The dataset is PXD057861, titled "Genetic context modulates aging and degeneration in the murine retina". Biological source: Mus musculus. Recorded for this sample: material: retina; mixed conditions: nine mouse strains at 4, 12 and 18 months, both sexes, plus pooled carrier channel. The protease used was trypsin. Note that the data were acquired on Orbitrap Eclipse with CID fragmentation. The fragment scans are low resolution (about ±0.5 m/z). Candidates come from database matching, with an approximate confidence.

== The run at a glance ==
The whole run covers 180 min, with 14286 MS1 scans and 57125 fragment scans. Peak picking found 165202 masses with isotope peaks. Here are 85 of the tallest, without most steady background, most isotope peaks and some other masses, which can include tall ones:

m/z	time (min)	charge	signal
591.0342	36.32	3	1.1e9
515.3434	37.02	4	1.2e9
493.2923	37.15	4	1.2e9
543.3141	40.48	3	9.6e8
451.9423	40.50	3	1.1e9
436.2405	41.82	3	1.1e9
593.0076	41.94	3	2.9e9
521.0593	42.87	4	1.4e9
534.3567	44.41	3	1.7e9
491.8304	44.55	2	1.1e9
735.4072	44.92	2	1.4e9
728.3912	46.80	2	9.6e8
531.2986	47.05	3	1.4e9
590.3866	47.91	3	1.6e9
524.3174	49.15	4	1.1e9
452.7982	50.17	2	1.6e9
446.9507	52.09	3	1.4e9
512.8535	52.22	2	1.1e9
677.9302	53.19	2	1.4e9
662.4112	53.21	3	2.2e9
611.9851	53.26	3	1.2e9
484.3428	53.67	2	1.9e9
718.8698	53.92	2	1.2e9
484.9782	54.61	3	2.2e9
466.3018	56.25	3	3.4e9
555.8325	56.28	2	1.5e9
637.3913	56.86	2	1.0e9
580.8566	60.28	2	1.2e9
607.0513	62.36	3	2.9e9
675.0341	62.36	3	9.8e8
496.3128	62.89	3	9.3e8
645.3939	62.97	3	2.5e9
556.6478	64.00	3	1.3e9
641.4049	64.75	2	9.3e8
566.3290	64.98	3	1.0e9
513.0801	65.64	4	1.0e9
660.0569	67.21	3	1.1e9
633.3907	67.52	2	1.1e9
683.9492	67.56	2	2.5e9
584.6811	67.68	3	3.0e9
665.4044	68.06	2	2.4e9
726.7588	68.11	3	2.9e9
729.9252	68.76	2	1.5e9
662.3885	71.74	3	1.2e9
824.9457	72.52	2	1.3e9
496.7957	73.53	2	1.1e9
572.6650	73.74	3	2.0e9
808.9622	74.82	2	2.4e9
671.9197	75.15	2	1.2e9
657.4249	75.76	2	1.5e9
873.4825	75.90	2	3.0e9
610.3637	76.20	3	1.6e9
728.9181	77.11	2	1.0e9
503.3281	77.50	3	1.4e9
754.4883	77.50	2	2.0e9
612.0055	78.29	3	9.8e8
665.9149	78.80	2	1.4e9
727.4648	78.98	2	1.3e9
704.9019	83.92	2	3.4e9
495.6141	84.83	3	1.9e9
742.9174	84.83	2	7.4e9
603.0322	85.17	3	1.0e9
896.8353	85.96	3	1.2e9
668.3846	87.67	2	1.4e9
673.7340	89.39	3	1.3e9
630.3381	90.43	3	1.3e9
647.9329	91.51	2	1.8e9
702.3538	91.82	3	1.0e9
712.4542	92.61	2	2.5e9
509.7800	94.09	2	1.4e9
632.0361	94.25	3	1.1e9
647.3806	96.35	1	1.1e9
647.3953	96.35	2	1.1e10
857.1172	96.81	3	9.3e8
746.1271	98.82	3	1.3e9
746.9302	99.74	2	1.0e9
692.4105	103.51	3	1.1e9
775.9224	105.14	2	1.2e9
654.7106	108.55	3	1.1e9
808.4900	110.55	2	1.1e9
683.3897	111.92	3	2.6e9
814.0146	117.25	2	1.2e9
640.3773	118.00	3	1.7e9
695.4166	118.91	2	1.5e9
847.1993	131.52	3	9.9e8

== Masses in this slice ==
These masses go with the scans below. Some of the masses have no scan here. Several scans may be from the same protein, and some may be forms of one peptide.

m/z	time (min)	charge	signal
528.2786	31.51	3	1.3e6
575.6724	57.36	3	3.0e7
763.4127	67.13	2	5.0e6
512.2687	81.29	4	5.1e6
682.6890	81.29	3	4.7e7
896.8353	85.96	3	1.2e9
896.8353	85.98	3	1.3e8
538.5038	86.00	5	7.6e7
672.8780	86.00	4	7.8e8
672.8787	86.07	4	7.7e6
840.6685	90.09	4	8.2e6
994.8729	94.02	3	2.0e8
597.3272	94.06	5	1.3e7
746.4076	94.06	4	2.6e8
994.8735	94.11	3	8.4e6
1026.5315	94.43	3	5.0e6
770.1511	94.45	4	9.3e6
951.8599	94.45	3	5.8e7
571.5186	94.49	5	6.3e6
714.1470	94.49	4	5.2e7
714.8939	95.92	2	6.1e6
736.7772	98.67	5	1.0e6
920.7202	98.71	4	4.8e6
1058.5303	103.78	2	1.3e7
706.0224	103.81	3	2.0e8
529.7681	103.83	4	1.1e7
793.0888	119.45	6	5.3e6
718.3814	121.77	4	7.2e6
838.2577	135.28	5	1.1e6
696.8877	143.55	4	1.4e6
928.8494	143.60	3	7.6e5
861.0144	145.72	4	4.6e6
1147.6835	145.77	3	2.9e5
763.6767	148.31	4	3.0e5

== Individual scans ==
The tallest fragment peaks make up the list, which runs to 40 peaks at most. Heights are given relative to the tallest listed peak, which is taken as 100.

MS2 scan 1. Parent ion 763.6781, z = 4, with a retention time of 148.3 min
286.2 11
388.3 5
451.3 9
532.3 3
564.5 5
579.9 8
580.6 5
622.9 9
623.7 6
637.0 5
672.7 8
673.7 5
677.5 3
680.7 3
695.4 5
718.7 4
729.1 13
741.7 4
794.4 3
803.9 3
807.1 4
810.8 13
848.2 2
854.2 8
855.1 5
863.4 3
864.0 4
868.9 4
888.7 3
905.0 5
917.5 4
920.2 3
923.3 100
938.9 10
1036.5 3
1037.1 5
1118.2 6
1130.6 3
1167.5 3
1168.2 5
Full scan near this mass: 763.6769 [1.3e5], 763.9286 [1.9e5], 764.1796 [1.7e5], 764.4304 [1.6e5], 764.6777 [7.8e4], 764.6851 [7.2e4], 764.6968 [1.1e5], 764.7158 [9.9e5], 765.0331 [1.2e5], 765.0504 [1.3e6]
Assignments:
b12²⁺ 810.8
b11²⁺ 729.1
y3 286.2
b9²⁺ 622.9
b13²⁺ 854.2
b17²⁺ 1118.2
Sequence: [TMTpro]-VSVEQIANVVLYSSDYYVK[TMTpro]PVA
Posterior probability: 60%
Also possible: none

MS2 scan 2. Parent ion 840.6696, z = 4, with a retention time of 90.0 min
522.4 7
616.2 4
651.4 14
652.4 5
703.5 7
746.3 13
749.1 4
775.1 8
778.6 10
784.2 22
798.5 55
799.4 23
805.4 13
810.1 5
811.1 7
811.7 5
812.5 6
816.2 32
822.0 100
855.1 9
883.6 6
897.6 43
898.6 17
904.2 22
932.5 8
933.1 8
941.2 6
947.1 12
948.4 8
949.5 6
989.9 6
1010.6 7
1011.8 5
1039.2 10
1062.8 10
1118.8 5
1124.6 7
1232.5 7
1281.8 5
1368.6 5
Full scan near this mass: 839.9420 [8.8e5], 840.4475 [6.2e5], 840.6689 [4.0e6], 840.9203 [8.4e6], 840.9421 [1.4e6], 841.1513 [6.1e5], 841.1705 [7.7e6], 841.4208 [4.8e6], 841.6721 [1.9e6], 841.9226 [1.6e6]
Assignments:
b19³⁺ 822.0
y6 798.5
y7 897.6
y6 isotope 799.4
b18³⁺ 784.2
b21³⁺ 904.2
y7 isotope 898.6
y5 651.4
b17³⁺ 746.3
a7 805.4
b22³⁺ 947.1
b24³⁺ or y24³⁺ 1039.2
b25³⁺ 1062.8
b20³⁺ 855.1
b8 948.4
b14²⁺ 932.5
b11²⁺ 775.1
y8 1010.6
y4 522.4
y9 1124.6
b8 isotope 949.5
b17²⁺ 1118.8
y11 1368.6
y5 isotope 652.4
b20²⁺ 1281.8
Sequence: LMHPQPEDPAK[TMTpro]ESVQDENLVFEEFAR
Posterior probability: 99%
Also possible: none

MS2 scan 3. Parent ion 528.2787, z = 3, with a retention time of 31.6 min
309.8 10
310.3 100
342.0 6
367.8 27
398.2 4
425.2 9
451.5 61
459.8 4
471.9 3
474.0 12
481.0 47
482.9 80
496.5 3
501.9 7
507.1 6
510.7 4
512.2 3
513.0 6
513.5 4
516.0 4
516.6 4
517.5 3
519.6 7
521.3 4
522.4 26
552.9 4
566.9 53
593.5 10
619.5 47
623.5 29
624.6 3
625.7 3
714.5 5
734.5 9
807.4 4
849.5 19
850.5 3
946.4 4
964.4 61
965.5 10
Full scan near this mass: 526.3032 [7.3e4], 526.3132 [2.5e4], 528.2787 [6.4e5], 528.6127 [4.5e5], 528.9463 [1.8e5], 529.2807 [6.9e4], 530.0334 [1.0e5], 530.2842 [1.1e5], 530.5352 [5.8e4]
Assignments:
y3²⁺ 310.3
b8²⁺ 482.9
y1 451.5
b8 964.4
b10²⁺ 566.9
y3 619.5
y6²⁺ 481.0
b5 623.5
y4²⁺ 367.8
b7 849.5
b8-H2O²⁺ 474.0
y8²⁺ 593.5
b8 isotope 965.5
b7²⁺ 425.2
y4 734.5
b3 398.2
b7 isotope 850.5
b5 isotope 624.6
Sequence: LM[Oxidation]HPQPEDPAK[TMTpro]
Posterior probability: 95%
Also possible: none

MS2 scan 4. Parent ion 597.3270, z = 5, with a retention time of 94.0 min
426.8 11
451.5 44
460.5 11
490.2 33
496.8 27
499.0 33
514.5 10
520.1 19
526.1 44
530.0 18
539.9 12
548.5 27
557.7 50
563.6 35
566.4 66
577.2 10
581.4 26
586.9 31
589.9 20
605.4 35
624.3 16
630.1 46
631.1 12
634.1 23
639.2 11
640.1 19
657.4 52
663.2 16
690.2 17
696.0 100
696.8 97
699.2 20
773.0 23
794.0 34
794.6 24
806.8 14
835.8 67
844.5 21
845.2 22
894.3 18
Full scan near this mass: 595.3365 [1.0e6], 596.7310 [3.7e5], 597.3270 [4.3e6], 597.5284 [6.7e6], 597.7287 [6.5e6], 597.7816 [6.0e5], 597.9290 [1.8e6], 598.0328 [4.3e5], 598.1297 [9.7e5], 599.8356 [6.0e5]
Assignments:
b9²⁺ 696.0
y2 566.4
y1 451.5
b11²⁺ 794.0
y6²⁺ 499.0
b12²⁺ or y13-H2O²⁺ 844.5
y10²⁺ 699.2
b13²⁺ 894.3
Sequence: [TMTpro]-EIYFHGEPIPVTVTVTNNTDK[TMTpro]
Posterior probability: 99%
Also possible: none

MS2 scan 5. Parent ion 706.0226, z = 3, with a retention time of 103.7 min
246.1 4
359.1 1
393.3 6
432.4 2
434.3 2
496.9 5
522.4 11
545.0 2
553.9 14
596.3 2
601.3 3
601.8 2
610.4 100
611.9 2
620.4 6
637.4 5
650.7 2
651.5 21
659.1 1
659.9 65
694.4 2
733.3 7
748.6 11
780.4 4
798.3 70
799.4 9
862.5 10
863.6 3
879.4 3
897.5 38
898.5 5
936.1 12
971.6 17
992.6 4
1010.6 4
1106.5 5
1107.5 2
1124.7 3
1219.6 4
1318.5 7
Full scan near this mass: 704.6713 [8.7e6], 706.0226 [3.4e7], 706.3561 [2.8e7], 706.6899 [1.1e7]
Compared with scan 2, this peptide measures about 1243.60 Da lighter. Shared peaks include that scan's y4, y5, y7, y8 and y9. Shifted by that mass, divided by the ion's charge: that scan's b20²⁺ to 659.9 (b9²⁺ here).
Assignments:
b8²⁺ 610.4
y6 or y13²⁺ 798.3
b9²⁺ 659.9
y7 897.5
y5 651.5
b14²⁺ 971.6
b7²⁺ or y9-H2O²⁺ 553.9
b13²⁺ 936.1
y4 522.4
b4 748.6
b12²⁺ 862.5
b10²⁺ 733.3
b9 1318.5
y3 393.3
b3 620.4
b7 1106.5
y7 isotope 898.5
y8 1010.6
b6 992.6
y2 246.1
y6-H2O 780.4
b8 1219.6
b8-H2O²⁺ 601.3
y7-H2O 879.4
y9 1124.7
b7-H2O²⁺ 545.0
b1 434.3
b7 isotope 1107.5
Sequence: [TMTpro]-ESVQDENLVFEEFAR
Posterior probability: 99%
Also possible: none

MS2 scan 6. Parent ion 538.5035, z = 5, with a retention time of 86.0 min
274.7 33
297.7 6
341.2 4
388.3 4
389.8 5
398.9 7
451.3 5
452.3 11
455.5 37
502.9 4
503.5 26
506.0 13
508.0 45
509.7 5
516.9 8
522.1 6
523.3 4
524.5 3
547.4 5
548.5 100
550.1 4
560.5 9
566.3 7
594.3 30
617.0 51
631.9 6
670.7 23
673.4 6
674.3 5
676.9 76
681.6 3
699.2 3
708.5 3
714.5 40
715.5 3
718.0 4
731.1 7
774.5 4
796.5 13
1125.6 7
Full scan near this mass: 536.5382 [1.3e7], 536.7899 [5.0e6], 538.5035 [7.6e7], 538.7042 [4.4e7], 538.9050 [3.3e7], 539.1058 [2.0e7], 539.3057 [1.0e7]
Assignments:
y2 548.5
b6²⁺ 455.5
y2²⁺ 274.7
b3 or y10³⁺ 594.3
b7²⁺ 506.0
b5 796.5
y9³⁺ 560.5
b8 1125.6
a3 566.3
y11³⁺ 631.9
y1 451.3
b2 523.3
b4 681.6
Sequence: [TMTpro]-AFASDITDPEEDK[TMTpro]IPK[TMTpro]
Posterior probability: 99%
Also possible: none

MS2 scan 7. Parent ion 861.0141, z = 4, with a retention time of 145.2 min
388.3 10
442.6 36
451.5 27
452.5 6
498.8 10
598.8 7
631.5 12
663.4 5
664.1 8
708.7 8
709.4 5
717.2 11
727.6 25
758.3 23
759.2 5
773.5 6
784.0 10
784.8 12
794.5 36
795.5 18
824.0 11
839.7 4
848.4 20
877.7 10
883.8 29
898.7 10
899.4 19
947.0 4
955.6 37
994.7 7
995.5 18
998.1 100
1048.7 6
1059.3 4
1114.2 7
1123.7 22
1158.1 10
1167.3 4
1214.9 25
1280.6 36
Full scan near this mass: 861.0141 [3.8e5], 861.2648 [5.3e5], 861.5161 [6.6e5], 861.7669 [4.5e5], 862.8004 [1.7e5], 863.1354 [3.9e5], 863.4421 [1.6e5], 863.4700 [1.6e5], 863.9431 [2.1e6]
Assignments:
y2²⁺ 442.6
b4 794.5
y2 883.8
y1 451.5
y7²⁺ 727.6
b12-H2O²⁺ 758.3
y9²⁺ 848.4
b4 isotope 795.5
b3 631.5
b19-H2O²⁺ 1158.1
y3²⁺ 498.8
y10²⁺ 898.7
y8²⁺ 784.0
b11-H2O²⁺ 708.7
b16²⁺ 994.7
y1 isotope 452.5
Sequence: [TMTpro]-VQVYPPVGAMSVLTQLQESLLK[TMTpro]K[TMTpro]
Posterior probability: 99%
Also possible: none

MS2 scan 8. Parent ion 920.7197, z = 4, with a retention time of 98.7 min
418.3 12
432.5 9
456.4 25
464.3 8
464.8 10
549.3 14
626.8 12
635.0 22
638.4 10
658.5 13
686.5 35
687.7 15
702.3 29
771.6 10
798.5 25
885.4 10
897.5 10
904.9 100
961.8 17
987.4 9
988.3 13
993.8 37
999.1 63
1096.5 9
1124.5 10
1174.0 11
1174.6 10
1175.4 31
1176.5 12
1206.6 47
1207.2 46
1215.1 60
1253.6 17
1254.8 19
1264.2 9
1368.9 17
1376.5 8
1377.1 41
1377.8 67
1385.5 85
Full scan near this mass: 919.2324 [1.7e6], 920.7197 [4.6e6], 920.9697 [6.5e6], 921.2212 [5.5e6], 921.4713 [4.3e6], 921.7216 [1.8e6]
Assignments:
y18²⁺ 1206.6
y21²⁺ 1377.1
y23³⁺ 993.8
b3 702.3
y6 or y13²⁺ 798.5
b8²⁺ 635.0
y10 1253.6
b1 418.3
y7 897.5
y9 1124.5
b15³⁺ or a4 771.6
y19²⁺ 1264.2
b5²⁺ 464.3
Sequence: [TMTpro]-LM[Oxidation]HPQPEDPAK[TMTpro]ESVQDENLVFEEFAR
Posterior probability: 85%
Also possible: none

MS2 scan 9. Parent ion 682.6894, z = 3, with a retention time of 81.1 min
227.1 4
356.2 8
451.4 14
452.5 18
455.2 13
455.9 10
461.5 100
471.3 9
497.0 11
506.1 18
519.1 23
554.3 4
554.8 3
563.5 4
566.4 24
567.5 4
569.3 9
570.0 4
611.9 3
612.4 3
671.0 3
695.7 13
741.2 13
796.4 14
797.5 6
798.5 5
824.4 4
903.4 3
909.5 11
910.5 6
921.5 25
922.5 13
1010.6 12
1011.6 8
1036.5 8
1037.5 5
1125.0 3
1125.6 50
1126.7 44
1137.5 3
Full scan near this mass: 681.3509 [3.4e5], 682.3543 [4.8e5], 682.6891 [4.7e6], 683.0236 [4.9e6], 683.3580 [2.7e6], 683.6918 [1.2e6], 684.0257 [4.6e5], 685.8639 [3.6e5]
Against scan 6, this peptide measures about 642.43 Da lighter. The peaks in common include that scan's b5, b6²⁺, b7²⁺, b8 and y1.
Assignments:
y5²⁺ 461.5
b8 1125.6
b8 isotope 1126.7
y5 921.5
y2 566.4
y6²⁺ 519.1
b7²⁺ 506.1
y1 451.4
b5 796.4
b11²⁺ 741.2
y5 isotope 922.5
b6²⁺ 455.2
b7 1010.6
b6 909.5
b7-H2O²⁺ 497.0
y7²⁺ 569.3
b7 isotope 1011.6
y6 1036.5
b6 isotope 910.5
b5 isotope 797.5
y6 isotope 1037.5
y2 isotope 567.5
b8-H2O²⁺ 554.3
y4 824.4
b8²⁺ 563.5
b9²⁺ 611.9
y7 1137.5
Sequence: [TMTpro]-AFASDITDPEEDK[TMTpro]
Posterior probability: 99%
Also possible: none

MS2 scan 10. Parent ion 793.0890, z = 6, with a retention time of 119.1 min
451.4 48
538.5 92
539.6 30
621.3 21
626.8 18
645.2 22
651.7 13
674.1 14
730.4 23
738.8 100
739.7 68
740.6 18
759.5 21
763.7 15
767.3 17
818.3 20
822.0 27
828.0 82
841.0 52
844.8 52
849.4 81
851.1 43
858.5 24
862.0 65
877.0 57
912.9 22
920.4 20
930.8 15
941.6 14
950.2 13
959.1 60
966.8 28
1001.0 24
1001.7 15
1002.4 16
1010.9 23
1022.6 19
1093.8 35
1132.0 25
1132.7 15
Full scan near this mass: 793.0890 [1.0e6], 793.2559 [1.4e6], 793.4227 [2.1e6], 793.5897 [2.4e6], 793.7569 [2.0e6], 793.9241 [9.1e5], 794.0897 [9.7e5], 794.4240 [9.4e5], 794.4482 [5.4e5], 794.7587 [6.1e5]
Assignments:
y4 or b11²⁺ 738.8
y2 538.5
y1 451.4
y2 isotope 539.6
b16²⁺ 966.8
b25³⁺ 1132.0
y18³⁺ 912.9
b9²⁺ 626.8
y3 651.7
Sequence: [TMTpro]-VQHAPPEMGPQPSAEASWQFFMSDK[TMTpro]PLNLSVSLSK[TMTpro]
Posterior probability: 90%
Also possible: none

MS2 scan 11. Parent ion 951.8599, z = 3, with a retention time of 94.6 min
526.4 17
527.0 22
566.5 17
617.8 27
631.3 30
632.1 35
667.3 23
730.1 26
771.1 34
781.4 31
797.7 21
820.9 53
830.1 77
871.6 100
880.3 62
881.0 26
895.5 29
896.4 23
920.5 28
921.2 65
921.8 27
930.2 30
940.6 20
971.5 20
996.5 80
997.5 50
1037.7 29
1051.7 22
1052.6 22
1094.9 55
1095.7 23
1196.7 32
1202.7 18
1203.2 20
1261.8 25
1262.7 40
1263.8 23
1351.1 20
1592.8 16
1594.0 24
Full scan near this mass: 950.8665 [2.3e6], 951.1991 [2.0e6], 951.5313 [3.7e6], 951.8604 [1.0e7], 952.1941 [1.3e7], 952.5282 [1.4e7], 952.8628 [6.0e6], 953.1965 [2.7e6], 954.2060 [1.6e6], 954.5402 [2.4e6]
Assignments:
y6 996.5
b13²⁺ 880.3
y6 isotope 997.5
b11-H2O²⁺ 771.1
y8 1196.7
y4 781.4
b8²⁺ 631.3
y5 895.5
b14-H2O²⁺ 920.5
b8 1261.8
y3 667.3
b6 1051.7
b6²⁺ 526.4
y2 566.5
y12 1592.8
Sequence: [TMTpro]-IYFHGEPIPVTVTVTNNTDK[TMTpro]
Posterior probability: 90%
Also possible: none

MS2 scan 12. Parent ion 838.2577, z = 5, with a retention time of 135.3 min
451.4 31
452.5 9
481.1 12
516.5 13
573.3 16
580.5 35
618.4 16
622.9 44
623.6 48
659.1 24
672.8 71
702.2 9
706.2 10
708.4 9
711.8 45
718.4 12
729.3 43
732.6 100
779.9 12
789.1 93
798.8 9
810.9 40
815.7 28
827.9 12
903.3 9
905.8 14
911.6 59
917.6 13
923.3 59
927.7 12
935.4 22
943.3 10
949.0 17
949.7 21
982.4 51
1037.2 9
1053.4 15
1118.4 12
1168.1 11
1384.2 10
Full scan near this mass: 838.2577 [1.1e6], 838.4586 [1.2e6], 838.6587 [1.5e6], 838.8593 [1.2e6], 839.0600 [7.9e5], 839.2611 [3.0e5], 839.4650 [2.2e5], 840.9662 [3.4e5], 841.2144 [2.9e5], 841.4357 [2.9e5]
Assignments:
y18³⁺ 911.6
y2 580.5
y1 451.4
y19³⁺ 949.0
b8²⁺ or b3-NH3 573.3
b7²⁺ 516.5
y16³⁺ 827.9
y11²⁺ 927.7
b17²⁺ 1118.4
b18²⁺ 1168.1
b19²⁺ 1384.2
y15³⁺ 798.8
y3 708.4
y1 isotope 452.5
Sequence: [TMTpro]-VSVEQIANVVLYSSDYYVK[TMTpro]PVASEETQEK[TMTpro]
Posterior probability: 90%
Also possible: none

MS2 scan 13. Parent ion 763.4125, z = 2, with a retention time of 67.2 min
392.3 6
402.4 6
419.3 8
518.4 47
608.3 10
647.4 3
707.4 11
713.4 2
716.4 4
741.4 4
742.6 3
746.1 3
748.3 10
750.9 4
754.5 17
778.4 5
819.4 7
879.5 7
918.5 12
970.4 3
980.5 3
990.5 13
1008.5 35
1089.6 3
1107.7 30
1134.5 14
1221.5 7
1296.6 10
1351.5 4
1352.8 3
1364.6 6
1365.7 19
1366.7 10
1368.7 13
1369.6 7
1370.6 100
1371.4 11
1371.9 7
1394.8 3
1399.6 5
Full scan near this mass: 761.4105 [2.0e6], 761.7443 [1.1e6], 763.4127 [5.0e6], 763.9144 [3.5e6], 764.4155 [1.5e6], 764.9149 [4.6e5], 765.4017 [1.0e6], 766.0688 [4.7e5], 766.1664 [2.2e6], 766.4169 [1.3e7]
Assignments:
y4 518.4
b7 1008.5
b8 1107.7
prec-H2O²⁺ 754.5
y10 1134.5
b7-H2O 990.5
y8 918.5
b4 707.4
b3 608.3
y6 748.3
y3 419.3
y7 819.4
b6 879.5
y3-NH3 402.4
b1 392.3
b5 778.4
b10 1351.5
b8-H2O 1089.6
a7 980.5
y5 647.4
Sequence: [TMTpro]-SSEVATEVPFR
Posterior probability: 99%
Also possible: none

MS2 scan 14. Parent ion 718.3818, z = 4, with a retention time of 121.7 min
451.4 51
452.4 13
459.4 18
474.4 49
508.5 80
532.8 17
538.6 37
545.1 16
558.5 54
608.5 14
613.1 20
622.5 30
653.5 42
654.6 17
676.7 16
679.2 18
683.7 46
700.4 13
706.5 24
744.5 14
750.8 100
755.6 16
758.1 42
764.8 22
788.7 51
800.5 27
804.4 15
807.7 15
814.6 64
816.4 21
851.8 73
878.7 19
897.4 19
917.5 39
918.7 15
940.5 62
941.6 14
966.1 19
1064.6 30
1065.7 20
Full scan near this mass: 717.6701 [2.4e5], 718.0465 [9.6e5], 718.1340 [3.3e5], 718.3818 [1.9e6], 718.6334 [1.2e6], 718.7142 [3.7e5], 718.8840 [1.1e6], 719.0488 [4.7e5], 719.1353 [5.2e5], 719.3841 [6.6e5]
Assignments:
y2 508.5
b11²⁺ 814.6
b5 940.5
y8²⁺ 558.5
y1 451.4
y6²⁺ 474.4
b10²⁺ 758.1
y14²⁺ 917.5
y9²⁺ 622.5
b12²⁺ 878.7
y15²⁺ 966.1
y10²⁺ 679.2
b5 isotope 941.6
y11²⁺ 744.5
Sequence: [TMTpro]-FPDYLPC[Carbamidomethyl]SVMLQPAPQDVGK[TMTpro]
Posterior probability: 99%
Also possible: none

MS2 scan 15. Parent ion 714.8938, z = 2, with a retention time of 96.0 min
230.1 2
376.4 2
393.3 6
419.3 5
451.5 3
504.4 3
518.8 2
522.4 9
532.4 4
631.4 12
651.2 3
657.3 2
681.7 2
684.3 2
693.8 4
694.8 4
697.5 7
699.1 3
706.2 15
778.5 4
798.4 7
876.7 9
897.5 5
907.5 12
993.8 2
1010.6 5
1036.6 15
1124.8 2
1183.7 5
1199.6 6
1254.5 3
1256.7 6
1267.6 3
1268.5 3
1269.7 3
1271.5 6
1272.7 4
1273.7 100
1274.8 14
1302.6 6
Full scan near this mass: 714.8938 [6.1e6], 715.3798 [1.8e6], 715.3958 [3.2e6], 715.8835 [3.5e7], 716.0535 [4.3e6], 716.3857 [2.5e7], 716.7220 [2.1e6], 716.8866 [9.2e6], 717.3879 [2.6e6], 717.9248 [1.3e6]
Relative to scan 5, the neutral mass is about 687.27 Da lighter. The peaks in common include that scan's y3, y4, y5, y7 and y8. Shifted by that mass: scan 5's b7 to 419.3 (b1 here), b8 to 532.4 (b2 here), b9 to 631.4 (b3 here).
Assignments:
prec-H2O²⁺ 706.2
b6 1036.6
b3 631.4
b5 907.5
y4 522.4
y6 798.4
y3 393.3
b7 1183.7
y7 897.5
y8 1010.6
b1 419.3
b2 532.4
b4 778.5
y5 651.2
y3-NH3 376.4
Sequence: [TMTpro]-NLVFEEFAR
Posterior probability: 99%
Also possible: none

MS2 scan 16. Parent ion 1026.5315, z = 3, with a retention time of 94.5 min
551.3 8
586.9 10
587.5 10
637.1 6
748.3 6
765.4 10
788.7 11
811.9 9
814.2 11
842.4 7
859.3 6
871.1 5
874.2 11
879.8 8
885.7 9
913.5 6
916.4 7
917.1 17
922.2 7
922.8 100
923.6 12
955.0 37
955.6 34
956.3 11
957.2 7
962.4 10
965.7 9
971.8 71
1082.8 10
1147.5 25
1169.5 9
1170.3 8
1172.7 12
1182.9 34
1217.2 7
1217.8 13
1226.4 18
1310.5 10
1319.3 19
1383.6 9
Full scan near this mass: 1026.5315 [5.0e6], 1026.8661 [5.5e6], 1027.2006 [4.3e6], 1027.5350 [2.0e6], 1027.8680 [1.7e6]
Assignments:
b20³⁺ 922.8
b21³⁺ 971.8
b12²⁺ 955.0
b17²⁺ 1182.9
b16²⁺ 1147.5
b19²⁺ 1319.3
b18²⁺ 1226.4
b5 1172.7
b9²⁺ 814.2
b5²⁺ 586.9
b15²⁺ 1082.8
b16³⁺ 765.4
y10 1169.5
b20²⁺ 1383.6
b4²⁺ 551.3
b10²⁺ 842.4
b18-H2O²⁺ 1217.2
b8²⁺ 748.3
b12³⁺ 637.1
Sequence: [TMTpro]-K[TMTpro]VQHAPPEMGPQPSAEASWQFF
Posterior probability: 99%
Also possible: none

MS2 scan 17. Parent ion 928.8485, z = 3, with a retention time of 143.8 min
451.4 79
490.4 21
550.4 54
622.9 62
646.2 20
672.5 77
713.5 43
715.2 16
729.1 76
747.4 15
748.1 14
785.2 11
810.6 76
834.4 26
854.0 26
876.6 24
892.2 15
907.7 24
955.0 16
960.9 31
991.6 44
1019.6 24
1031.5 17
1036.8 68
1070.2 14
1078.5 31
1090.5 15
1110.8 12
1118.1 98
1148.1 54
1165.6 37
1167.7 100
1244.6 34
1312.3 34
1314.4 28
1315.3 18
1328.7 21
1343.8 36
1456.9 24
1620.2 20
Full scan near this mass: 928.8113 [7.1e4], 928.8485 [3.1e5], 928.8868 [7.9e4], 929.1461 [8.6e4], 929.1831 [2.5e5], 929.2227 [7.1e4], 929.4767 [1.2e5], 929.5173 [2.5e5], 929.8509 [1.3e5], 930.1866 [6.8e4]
Compared with scan 12, the neutral mass is about 1402.73 Da lighter. The peaks in common include scan 12's b17²⁺, b18²⁺ and y1.
Assignments:
b18²⁺ 1167.7
b17²⁺ 1118.1
y1 451.4
b10²⁺ 672.5
b12²⁺ 810.6
b11²⁺ 729.1
b16²⁺ 1036.8
b9²⁺ 622.9
y17²⁺ 1148.1
y2 550.4
y5 991.6
y3 713.5
y7 1165.6
b10 1343.8
b9 1244.6
y6 1078.5
b13²⁺ 854.0
b11 1456.9
y4 876.6
y8 1328.7
b15²⁺ 955.0
Sequence: [TMTpro]-VSVEQIANVVLYSSDYYVK[TMTpro]
Posterior probability: 99%
Also possible: none

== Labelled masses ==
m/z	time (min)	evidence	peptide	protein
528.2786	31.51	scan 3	LM[Oxidation]HPQPEDPAK[TMTpro]	Sag
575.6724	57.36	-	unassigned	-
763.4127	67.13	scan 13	[TMTpro]-SSEVATEVPFR	Sag
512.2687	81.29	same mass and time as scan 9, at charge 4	[TMTpro]-AFASDITDPEEDK[TMTpro]	Sag
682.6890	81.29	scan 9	[TMTpro]-AFASDITDPEEDK[TMTpro]	Sag
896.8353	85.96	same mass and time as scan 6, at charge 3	[TMTpro]-AFASDITDPEEDK[TMTpro]IPK[TMTpro]	Sag
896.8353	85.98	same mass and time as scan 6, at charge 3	[TMTpro]-AFASDITDPEEDK[TMTpro]IPK[TMTpro]	Sag
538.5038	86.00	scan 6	[TMTpro]-AFASDITDPEEDK[TMTpro]IPK[TMTpro]	Sag
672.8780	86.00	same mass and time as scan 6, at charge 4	[TMTpro]-AFASDITDPEEDK[TMTpro]IPK[TMTpro]	Sag
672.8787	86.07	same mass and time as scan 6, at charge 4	[TMTpro]-AFASDITDPEEDK[TMTpro]IPK[TMTpro]	Sag
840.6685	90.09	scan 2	LMHPQPEDPAK[TMTpro]ESVQDENLVFEEFAR	Sag
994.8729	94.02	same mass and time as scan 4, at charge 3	[TMTpro]-EIYFHGEPIPVTVTVTNNTDK[TMTpro]	Sag
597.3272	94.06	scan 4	[TMTpro]-EIYFHGEPIPVTVTVTNNTDK[TMTpro]	Sag
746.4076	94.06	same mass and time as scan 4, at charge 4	[TMTpro]-EIYFHGEPIPVTVTVTNNTDK[TMTpro]	Sag
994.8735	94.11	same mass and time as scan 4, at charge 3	[TMTpro]-EIYFHGEPIPVTVTVTNNTDK[TMTpro]	Sag
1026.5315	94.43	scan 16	[TMTpro]-K[TMTpro]VQHAPPEMGPQPSAEASWQFF	Sag
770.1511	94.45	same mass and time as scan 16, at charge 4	[TMTpro]-K[TMTpro]VQHAPPEMGPQPSAEASWQFF	Sag
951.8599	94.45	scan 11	[TMTpro]-IYFHGEPIPVTVTVTNNTDK[TMTpro]	Sag
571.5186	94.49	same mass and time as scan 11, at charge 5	[TMTpro]-IYFHGEPIPVTVTVTNNTDK[TMTpro]	Sag
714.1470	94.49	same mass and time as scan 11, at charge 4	[TMTpro]-IYFHGEPIPVTVTVTNNTDK[TMTpro]	Sag
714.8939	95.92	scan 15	[TMTpro]-NLVFEEFAR	Sag
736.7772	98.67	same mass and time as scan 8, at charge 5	[TMTpro]-LM[Oxidation]HPQPEDPAK[TMTpro]ESVQDENLVFEEFAR	Sag
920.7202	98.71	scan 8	[TMTpro]-LM[Oxidation]HPQPEDPAK[TMTpro]ESVQDENLVFEEFAR	Sag
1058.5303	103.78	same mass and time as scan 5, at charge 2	[TMTpro]-ESVQDENLVFEEFAR	Sag
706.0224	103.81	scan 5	[TMTpro]-ESVQDENLVFEEFAR	Sag
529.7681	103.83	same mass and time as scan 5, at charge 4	[TMTpro]-ESVQDENLVFEEFAR	Sag
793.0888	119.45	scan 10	[TMTpro]-VQHAPPEMGPQPSAEASWQFFMSDK[TMTpro]PLNLSVSLSK[TMTpro]	Sag
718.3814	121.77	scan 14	[TMTpro]-FPDYLPC[Carbamidomethyl]SVMLQPAPQDVGK[TMTpro]	Sag
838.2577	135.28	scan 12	[TMTpro]-VSVEQIANVVLYSSDYYVK[TMTpro]PVASEETQEK[TMTpro]	Sag
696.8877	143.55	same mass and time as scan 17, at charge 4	[TMTpro]-VSVEQIANVVLYSSDYYVK[TMTpro]	Sag
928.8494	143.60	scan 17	[TMTpro]-VSVEQIANVVLYSSDYYVK[TMTpro]	Sag
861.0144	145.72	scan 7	[TMTpro]-VQVYPPVGAMSVLTQLQESLLK[TMTpro]K[TMTpro]	Sag
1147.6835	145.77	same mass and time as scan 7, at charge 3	[TMTpro]-VQVYPPVGAMSVLTQLQESLLK[TMTpro]K[TMTpro]	Sag
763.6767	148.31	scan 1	[TMTpro]-VSVEQIANVVLYSSDYYVK[TMTpro]PVA (uncertain)	Sag, if the peptide is right

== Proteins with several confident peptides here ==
- Scans 2, 3, 4, 5, 6, 7, 8, 9, 10, 11, 12, 13, 14, 15, 16 and 17: 15 peptides of S-arrestin (Sag, P20443). These scans cover residues 89-111, 123-142, 152-167, 177-233, 240-268 and 345-381 of its 403 residues. Scan 1 may belong here too.